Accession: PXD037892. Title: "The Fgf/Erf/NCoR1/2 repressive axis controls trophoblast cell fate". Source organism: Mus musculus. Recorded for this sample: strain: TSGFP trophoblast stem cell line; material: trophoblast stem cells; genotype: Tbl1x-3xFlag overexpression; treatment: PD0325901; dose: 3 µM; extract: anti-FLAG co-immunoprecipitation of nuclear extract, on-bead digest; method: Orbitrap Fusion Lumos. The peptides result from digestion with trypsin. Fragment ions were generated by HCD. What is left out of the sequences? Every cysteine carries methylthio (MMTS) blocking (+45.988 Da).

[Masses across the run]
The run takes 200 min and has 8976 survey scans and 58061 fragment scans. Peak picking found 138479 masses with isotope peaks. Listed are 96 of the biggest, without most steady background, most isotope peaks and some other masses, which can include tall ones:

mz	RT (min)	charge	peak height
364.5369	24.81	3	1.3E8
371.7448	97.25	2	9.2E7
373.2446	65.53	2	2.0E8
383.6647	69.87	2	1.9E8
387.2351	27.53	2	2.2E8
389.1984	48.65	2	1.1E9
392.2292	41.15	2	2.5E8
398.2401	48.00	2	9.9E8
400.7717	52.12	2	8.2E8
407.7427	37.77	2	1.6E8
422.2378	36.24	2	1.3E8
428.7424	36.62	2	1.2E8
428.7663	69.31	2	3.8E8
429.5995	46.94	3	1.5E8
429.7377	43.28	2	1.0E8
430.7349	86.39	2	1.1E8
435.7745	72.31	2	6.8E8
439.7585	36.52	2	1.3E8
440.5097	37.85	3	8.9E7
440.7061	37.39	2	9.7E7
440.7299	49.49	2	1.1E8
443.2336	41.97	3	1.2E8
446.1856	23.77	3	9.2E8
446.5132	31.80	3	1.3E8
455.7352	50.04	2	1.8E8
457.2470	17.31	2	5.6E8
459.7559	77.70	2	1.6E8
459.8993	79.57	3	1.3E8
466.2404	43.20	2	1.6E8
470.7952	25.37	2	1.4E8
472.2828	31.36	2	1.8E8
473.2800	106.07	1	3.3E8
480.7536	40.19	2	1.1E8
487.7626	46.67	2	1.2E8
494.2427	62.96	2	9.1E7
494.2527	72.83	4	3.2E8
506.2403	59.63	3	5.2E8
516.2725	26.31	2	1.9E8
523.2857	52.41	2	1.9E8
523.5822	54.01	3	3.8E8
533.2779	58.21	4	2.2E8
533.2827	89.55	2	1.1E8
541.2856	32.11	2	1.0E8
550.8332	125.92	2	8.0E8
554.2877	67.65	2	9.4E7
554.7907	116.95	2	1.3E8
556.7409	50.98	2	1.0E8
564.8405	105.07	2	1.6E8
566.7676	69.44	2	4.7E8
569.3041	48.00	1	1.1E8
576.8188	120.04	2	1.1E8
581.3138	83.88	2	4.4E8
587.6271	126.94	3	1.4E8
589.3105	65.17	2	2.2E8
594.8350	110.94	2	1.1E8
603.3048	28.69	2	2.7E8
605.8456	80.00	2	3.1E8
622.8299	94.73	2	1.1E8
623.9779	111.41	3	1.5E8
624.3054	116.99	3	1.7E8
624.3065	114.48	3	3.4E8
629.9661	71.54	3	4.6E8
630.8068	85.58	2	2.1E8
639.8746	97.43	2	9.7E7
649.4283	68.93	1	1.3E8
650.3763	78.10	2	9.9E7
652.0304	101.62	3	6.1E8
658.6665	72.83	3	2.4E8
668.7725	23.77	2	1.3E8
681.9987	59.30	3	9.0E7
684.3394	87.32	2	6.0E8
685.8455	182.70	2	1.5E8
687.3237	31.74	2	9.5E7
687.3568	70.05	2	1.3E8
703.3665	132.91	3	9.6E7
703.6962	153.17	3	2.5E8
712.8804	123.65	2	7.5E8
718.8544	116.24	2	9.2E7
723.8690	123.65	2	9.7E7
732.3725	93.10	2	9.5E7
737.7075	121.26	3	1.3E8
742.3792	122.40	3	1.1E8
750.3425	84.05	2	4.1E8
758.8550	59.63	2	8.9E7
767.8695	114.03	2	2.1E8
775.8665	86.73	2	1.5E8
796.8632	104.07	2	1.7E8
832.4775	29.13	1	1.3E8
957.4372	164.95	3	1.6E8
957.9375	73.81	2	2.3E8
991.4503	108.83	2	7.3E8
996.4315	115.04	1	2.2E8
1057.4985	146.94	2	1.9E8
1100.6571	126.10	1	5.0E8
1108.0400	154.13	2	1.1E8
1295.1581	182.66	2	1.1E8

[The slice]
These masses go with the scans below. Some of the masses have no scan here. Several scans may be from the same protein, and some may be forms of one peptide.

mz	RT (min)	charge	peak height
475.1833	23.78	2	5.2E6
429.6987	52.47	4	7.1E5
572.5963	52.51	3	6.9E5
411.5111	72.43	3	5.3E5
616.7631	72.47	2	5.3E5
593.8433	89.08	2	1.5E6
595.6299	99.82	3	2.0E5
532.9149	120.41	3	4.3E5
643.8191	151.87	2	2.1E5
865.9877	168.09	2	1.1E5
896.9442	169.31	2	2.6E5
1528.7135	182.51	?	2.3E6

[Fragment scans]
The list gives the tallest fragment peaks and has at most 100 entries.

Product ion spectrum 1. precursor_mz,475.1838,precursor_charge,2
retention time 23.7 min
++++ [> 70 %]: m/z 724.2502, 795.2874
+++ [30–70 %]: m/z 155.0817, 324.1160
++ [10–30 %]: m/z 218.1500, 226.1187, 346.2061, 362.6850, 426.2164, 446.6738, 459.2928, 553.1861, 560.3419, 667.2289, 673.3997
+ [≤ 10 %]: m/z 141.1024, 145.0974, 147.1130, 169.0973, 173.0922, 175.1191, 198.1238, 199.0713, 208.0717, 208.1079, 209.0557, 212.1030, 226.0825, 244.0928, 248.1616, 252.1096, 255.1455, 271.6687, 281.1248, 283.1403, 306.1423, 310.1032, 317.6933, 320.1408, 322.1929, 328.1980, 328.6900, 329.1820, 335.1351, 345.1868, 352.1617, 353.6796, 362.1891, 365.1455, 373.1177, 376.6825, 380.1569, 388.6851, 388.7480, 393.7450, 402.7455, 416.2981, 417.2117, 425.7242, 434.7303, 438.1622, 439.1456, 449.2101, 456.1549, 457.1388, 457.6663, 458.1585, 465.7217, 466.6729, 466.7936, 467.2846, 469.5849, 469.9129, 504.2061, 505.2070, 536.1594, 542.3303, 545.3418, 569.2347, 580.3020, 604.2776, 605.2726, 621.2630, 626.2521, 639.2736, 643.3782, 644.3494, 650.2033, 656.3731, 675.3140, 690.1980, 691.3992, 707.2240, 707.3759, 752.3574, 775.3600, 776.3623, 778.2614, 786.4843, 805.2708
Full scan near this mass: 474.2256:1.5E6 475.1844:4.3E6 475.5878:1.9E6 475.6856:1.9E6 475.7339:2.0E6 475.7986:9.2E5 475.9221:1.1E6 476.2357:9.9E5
Ion assignments:
| m/z | ion |
|---|---|
| 175.12 | y1 +R |
| 324.12 | y2 +C |
| 439.15 | y3 +D |
| 553.19 | y4 +N |
| 667.23 | y5 +N |
| 724.25 | y6 +G |
| 795.29 | y7 +A |
| 446.67 | y8^2+ +P |
| 155.08 | b2 +GP |
| 226.12 | b3 +A |
| 283.14 | b4 +G |
| 626.25 | b7 +NND |
| 536.16 | y4-17 |
| 650.20 | y5-17 |
| 707.22 | y6-17 |
| 778.26 | y7-17 |
| 438.16 | y8-17^2+ |
| 208.11 | b3-18 |
| 380.16 | b5-17 |
| 198.12 | a3 |
| 255.15 | a4 |
| 466.67 | precursor-17^2+ |
| 141.10 | int PA-28 |
| 169.10 | int PA |
| 569.23 | int PAGNND |
Best candidate: GPAGNNDCR
Est. probability: 0.99
Probable co-eluting peptide: ENM[+15.9949]TLQAK (2+), giving y1 147.11, y2 218.15, b2 244.09, y3 346.21, y4 459.29, y5 560.34, y6 707.38

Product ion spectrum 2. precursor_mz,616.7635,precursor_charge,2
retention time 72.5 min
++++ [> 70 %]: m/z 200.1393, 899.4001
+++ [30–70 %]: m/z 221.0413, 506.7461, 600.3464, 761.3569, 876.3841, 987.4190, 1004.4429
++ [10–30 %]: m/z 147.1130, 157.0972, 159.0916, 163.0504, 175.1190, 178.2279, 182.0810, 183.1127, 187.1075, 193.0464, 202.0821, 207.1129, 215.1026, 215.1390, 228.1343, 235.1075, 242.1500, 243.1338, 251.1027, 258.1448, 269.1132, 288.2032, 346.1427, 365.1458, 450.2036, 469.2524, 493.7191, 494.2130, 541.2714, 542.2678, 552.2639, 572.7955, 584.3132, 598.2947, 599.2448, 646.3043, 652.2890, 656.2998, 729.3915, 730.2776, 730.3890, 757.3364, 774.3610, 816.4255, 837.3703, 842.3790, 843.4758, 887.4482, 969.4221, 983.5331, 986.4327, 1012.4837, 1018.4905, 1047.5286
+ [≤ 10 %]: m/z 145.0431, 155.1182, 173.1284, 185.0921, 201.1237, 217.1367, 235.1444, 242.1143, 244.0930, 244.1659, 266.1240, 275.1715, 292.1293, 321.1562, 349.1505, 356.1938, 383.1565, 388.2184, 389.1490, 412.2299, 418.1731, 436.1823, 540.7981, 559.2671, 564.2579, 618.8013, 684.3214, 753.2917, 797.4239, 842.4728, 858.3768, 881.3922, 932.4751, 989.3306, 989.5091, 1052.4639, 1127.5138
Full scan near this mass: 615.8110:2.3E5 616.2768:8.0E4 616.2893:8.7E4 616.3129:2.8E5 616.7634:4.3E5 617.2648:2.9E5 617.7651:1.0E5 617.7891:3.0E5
Ion assignments:
| m/z | ion |
|---|---|
| 147.11 | y1 +K |
| 541.27 | y4 +HQE |
| 656.30 | y5 +D |
| 842.38 | y6 +W |
| 899.40 | y7 +G |
| 450.20 | y7^2+ |
| 1012.48 | y8 +L |
| 506.75 | y8^2+ |
| 542.27 | y9^2+ +A |
| 221.04 | b2 +CA |
| 258.14 | y2-18 |
| 881.39 | y7-18 |
| 193.05 | a2 |
| 242.15 | int ALG |
| 159.09 | immonium W |
Best candidate: CALGWDHQEK
Est. probability: 0.99

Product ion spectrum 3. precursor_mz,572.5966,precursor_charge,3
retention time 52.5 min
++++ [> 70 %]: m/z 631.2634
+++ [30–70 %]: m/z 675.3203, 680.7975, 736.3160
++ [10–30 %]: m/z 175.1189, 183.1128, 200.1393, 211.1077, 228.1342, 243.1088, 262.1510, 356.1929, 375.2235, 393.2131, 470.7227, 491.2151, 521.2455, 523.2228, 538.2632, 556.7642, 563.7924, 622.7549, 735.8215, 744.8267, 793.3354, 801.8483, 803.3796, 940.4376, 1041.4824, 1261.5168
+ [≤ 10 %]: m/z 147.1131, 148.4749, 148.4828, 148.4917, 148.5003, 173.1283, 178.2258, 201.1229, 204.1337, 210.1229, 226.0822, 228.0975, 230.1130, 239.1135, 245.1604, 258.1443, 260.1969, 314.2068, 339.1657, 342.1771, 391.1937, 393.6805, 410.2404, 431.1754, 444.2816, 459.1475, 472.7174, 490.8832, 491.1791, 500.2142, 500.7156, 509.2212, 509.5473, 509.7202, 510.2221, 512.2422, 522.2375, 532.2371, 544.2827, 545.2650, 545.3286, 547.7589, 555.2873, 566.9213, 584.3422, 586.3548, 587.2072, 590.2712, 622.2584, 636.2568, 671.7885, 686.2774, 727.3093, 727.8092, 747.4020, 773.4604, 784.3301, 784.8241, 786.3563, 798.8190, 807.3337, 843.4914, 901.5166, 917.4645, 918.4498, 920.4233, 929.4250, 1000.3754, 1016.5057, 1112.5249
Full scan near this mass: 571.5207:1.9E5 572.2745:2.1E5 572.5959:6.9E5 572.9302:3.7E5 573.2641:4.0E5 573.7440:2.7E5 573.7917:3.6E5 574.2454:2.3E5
Ion assignments:
| m/z | ion |
|---|---|
| 175.12 | y1 +R |
| 262.15 | y2 +S |
| 391.19 | y3 +E |
| 538.26 | y4 +F |
| 675.32 | y5 +H |
| 803.38 | y6 +Q |
| 940.44 | y7 +H |
| 470.72 | y7^2+ |
| 1041.48 | y8 +T |
| 521.25 | y8^2+ |
| 1112.52 | y9 +A |
| 556.76 | y9^2+ |
| 1261.52 | y10 +C |
| 631.26 | y10^2+ |
| 680.80 | y11^2+ +V |
| 744.83 | y12^2+ +Q |
| 801.85 | y13^2+ +N |
| 228.13 | b2 +LN |
| 356.19 | b3 +Q |
| 786.36 | y6-17 |
| 393.68 | y6-17^2+ |
| 512.24 | y8-18^2+ |
| 547.76 | y9-18^2+ |
| 622.26 | y10-18^2+ |
| 622.75 | y10-17^2+ |
| 671.79 | y11-18^2+ |
| 735.82 | y12-18^2+ |
| 736.32 | y12-17^2+ |
| 793.34 | y13-17^2+ |
| 210.12 | b2-18 |
| 211.11 | b2-17 |
| 339.17 | b3-17 |
| 200.14 | a2 |
| 566.92 | precursor-17^3+ |
| 239.11 | int TH |
| 243.11 | int NQ |
| 342.18 | int NQV |
| 459.15 | int CATH |
Best candidate: LNQVCATHQHFESR
Est. probability: 0.99

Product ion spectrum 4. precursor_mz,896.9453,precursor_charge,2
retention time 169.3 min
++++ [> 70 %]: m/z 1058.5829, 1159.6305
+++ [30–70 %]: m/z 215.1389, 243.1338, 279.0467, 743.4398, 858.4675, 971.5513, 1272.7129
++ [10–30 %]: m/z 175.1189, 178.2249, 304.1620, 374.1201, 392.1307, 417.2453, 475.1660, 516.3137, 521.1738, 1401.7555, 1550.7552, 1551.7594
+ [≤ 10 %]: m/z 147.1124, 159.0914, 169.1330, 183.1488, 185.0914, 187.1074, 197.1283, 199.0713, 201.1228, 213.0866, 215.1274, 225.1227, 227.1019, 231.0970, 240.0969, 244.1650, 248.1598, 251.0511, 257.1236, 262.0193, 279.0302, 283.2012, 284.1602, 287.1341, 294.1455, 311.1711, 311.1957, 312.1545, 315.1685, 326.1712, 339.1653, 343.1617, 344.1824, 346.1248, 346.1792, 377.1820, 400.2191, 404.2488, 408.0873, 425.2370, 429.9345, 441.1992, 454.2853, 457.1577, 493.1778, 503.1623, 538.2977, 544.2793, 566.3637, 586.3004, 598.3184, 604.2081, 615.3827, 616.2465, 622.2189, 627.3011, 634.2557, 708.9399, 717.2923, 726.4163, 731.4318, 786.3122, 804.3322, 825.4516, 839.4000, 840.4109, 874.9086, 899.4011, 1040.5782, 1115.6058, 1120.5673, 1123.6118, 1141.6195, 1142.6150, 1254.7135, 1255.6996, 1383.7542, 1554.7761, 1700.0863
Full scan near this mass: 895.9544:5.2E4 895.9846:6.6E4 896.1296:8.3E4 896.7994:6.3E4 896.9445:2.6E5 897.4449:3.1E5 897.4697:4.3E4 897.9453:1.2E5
Ion assignments:
| m/z | ion |
|---|---|
| 175.12 | y1 +R |
| 304.16 | y2 +E |
| 417.25 | y3 +L |
| 516.31 | y4 +V |
| 615.38 | y5 +V |
| 743.44 | y6 +Q |
| 858.47 | y7 +D |
| 971.55 | y8 +I |
| 1058.58 | y9 +S |
| 1159.63 | y10 +T |
| 1272.71 | y11 +L |
| 1401.76 | y12 +E |
| 1550.76 | y13 +C |
| 243.13 | b2 +EI |
| 392.13 | b3 +C |
| 521.17 | b4 +E |
| 634.26 | b5 +L |
| 287.13 | y2-17 |
| 400.22 | y3-17 |
| 726.42 | y6-17 |
| 1040.58 | y9-18 |
| 1141.62 | y10-18 |
| 1142.62 | y10-17 |
| 1254.71 | y11-18 |
| 1255.70 | y11-17 |
| 1383.75 | y12-18 |
| 225.12 | b2-18 |
| 374.12 | b3-18 |
| 503.16 | b4-18 |
| 616.25 | b5-18 |
| 717.29 | b6-18 |
| 804.33 | b7-18 |
| 215.14 | a2 |
| 493.18 | a4 |
| 201.12 | int SI |
| 251.05 | int CE-28 |
| 279.05 | int CE |
| 326.17 | int ELT-18 |
| 343.16 | int DQV |
| 344.18 | int ELT |
| 1551.76 | y13 isotope |
Best candidate: EICELTSIDQVVLER
Est. probability: 0.99

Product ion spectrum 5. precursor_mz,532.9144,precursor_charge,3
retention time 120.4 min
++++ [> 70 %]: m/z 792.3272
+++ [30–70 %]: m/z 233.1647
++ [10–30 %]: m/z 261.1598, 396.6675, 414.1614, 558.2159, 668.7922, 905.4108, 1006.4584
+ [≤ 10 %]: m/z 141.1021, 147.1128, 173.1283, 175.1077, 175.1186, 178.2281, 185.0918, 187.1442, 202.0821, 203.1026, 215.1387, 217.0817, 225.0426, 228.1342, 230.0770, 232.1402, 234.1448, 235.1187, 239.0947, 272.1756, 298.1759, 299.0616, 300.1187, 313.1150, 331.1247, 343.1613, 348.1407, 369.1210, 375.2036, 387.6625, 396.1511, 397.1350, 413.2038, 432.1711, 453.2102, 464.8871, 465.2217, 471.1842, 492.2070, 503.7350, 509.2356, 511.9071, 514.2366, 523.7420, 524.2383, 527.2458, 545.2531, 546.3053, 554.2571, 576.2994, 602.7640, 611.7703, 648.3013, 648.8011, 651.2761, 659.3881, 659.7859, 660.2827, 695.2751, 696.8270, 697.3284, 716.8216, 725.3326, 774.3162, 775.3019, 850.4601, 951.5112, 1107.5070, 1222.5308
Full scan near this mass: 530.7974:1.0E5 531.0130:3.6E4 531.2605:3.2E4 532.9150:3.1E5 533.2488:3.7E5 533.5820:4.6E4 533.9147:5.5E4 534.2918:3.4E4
Ion assignments:
| m/z | ion |
|---|---|
| 175.12 | y1 +R |
| 471.18 | y3 +CF |
| 558.22 | y4 +S |
| 695.28 | y5 +H |
| 348.14 | y5^2+ |
| 792.33 | y6 +P |
| 396.67 | y6^2+ |
| 905.41 | y7 +L |
| 453.21 | y7^2+ |
| 1006.46 | y8 +T |
| 503.74 | y8^2+ |
| 1107.51 | y9 +T |
| 554.26 | y9^2+ |
| 1222.53 | y10 +D |
| 611.77 | y10^2+ |
| 668.79 | y11^2+ +N |
| 725.33 | y12^2+ +L |
| 261.16 | b2 +FL |
| 375.20 | b3 +N |
| 774.32 | y6-18 |
| 775.30 | y6-17 |
| 387.66 | y6-18^2+ |
| 545.25 | y9-18^2+ |
| 602.76 | y10-18^2+ |
| 659.79 | y11-18^2+ |
| 660.28 | y11-17^2+ |
| 716.82 | y12-17^2+ |
| 233.16 | a2 |
| 175.11 | int TT-28 |
| 185.09 | int TT-18 |
| 187.14 | int TL-28 |
| 202.08 | int ND-28 |
| 203.10 | int TT |
| 215.14 | int TL |
| 217.08 | int DT |
| 228.13 | int LN |
| 230.08 | int ND |
| 235.12 | int PH |
| 313.12 | int NDT-18 |
| 331.12 | int NDT |
| 343.16 | int LND |
| 432.17 | int NDTT |
Best candidate: FLNDTTLPHSCFR
Est. probability: 0.99

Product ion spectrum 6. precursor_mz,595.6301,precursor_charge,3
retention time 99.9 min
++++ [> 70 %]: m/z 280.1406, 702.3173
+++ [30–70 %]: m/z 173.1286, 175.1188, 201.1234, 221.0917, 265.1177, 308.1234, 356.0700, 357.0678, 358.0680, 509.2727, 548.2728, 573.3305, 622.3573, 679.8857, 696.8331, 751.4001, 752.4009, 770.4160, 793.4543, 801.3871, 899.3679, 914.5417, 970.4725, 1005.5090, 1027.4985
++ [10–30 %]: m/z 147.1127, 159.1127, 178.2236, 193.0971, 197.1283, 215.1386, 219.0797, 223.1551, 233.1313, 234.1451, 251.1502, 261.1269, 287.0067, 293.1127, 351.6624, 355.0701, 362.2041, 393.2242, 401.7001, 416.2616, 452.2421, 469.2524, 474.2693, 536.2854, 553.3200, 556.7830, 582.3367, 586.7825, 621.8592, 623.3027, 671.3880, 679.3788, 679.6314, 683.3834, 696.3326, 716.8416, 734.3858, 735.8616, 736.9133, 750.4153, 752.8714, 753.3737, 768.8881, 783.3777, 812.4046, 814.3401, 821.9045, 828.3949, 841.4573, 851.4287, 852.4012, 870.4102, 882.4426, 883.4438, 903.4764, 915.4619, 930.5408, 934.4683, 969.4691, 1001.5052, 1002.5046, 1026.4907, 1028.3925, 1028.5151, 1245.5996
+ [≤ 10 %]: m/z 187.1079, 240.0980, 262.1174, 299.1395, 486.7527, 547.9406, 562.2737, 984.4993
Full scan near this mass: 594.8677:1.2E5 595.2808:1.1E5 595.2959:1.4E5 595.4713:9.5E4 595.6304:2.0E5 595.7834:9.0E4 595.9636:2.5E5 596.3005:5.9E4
Ion assignments:
| m/z | ion |
|---|---|
| 175.12 | y1 +R |
| 416.26 | y3 +QI |
| 553.32 | y4 +H |
| 702.32 | y5 +C |
| 351.66 | y5^2+ |
| 801.39 | y6 +V |
| 1001.51 | y8 +SL |
| 696.33 | y11^2+ +FNE |
| 752.87 | y12^2+ +I |
| 547.94 | y13^3+ +H |
| 280.14 | b3 +AAH |
| 393.22 | b4 +I |
| 783.38 | b7 +FNE |
| 870.41 | b8 +S |
| 812.40 | y13-18^2+ |
| 852.40 | b8-18 |
| 548.27 | y13^3+ isotope |
| 696.83 | y11^2+ isotope |
| 753.37 | y12^2+ isotope |
| 1002.50 | y8 isotope |
Best candidate: AAHIFNESLVCHQIR at M+1
Est. probability: 0.99

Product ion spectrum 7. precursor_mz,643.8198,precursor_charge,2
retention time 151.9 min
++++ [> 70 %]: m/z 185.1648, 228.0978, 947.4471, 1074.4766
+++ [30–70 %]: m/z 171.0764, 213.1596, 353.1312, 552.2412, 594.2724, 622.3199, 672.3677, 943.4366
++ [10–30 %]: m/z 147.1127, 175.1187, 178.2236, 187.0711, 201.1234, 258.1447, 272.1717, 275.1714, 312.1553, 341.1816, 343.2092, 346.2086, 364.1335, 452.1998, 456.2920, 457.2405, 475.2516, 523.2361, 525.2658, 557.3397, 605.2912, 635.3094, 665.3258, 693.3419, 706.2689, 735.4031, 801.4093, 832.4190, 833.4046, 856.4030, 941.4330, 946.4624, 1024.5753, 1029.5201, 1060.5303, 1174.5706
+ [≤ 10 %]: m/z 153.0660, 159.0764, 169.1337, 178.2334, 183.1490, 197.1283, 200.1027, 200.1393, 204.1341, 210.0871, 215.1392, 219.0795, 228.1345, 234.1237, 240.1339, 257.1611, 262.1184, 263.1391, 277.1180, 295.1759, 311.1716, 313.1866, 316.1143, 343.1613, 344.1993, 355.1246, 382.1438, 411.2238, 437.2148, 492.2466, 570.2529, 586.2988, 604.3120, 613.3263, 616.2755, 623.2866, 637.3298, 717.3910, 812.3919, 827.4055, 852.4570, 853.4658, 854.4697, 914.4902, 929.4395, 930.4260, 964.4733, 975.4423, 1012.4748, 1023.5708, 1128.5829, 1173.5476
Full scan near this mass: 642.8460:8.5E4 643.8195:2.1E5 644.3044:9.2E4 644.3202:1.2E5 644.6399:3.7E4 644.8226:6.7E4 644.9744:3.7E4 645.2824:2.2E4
Ion assignments:
| m/z | ion |
|---|---|
| 147.11 | y1 +K |
| 204.13 | y2 +G |
| 353.13 | y3 +C |
| 452.20 | y4 +V |
| 523.24 | y5 +A |
| 594.27 | y6 +A |
| 693.34 | y7 +V |
| 856.40 | y8 +Y |
| 943.44 | y9 +S |
| 1074.48 | y10 +M |
| 1173.55 | y11 +V |
| 213.16 | b2 +LV |
| 344.20 | b3 +M |
| 185.16 | a2 |
| 635.31 | precursor-17^2+ |
| 364.13 | int MSY-18 |
| 382.14 | int MSY |
Best candidate: LVMSYVAAVCGK
Est. probability: 0.99
Probable co-eluting peptide: GEEQDFPVDLEDTIAPR (3+), giving y1 175.12, b2 187.07, y2 272.17, b3 316.11, y3 343.21, y4 456.29, y5 557.34, y6 672.37, b6 706.27, y7 801.41, y8 914.49, y9 1029.52, y10 1128.58

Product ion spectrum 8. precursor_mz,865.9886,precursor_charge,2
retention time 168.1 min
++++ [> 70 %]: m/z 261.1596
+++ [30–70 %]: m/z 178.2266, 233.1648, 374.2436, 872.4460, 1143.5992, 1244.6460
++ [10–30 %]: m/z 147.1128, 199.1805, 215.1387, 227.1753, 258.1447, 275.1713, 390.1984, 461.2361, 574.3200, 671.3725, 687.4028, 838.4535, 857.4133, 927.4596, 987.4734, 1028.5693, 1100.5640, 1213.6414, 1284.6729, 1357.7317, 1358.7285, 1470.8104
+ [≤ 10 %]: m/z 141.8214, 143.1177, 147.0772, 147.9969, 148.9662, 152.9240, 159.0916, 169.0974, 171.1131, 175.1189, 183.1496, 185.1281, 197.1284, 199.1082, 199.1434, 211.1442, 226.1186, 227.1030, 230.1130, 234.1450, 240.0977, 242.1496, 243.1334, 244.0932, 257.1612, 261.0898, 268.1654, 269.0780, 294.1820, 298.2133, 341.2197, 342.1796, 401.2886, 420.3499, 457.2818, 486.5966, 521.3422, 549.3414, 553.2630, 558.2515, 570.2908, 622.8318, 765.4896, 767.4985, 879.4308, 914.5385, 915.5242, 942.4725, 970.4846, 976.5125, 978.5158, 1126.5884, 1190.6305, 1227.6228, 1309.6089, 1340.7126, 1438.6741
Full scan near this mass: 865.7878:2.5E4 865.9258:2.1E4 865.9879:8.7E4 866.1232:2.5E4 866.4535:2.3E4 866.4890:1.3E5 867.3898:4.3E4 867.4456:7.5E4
Ion assignments:
| m/z | ion |
|---|---|
| 147.11 | y1 +K |
| 275.17 | y2 +Q |
| 390.20 | y3 +D |
| 461.24 | y4 +A |
| 574.32 | y5 +L |
| 687.40 | y6 +L |
| 914.54 | y8 +NL |
| 1028.57 | y9 +N |
| 1143.60 | y10 +N[+0.9840] |
| 1244.65 | y11 +T |
| 622.83 | y11^2+ |
| 1357.73 | y12 +L |
| 1470.81 | y13 +L |
| 261.16 | b2 +IF |
| 374.24 | b3 +L |
| 257.16 | y2-18 |
| 258.14 | y2-17 |
| 1227.62 | y11-17 |
| 1340.71 | y12-17 |
| 233.16 | a2 |
| 185.13 | int LA |
| 197.13 | int LT-18 |
| 199.18 | int LL-28 |
| 215.14 | int LT |
| 227.18 | int LL |
| 244.09 | int DQ |
| 298.21 | int LLA |
| 341.22 | int NLL |
| 342.18 | int NNL |
| 1358.73 | y12 isotope |
Best candidate: IFLLTN[+0.9840]NNLLLADQK
Est. probability: 0.90

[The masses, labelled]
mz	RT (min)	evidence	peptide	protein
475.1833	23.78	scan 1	GPAGNNDCR	Srsf1
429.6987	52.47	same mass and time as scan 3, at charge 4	LNQVCATHQHFESR	Myo1b
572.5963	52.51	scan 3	LNQVCATHQHFESR	Myo1b
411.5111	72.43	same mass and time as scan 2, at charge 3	CALGWDHQEK	Cttn
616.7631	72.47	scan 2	CALGWDHQEK	Cttn
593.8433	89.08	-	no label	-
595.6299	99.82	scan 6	AAHIFNESLVCHQIR at M+1	Myo1b
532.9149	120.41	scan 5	FLNDTTLPHSCFR	Myo1b
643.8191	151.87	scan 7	LVMSYVAAVCGK	Myo1b (or a close relative)
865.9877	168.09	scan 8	IFLLTN[+0.9840]NNLLLADQK	Myo1b
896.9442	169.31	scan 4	EICELTSIDQVVLER	Myo1b
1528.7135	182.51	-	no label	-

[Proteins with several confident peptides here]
- Scans 3, 4, 5, 6, 7 and 8: 6 peptides of Unconventional myosin-Ib (Myo1b, P46735). These scans cover residues 120-131, 308-322, 479-492, 499-511, 603-617 and 978-992 of its 1107 residues. 1 of the peptides could also come from a close relative.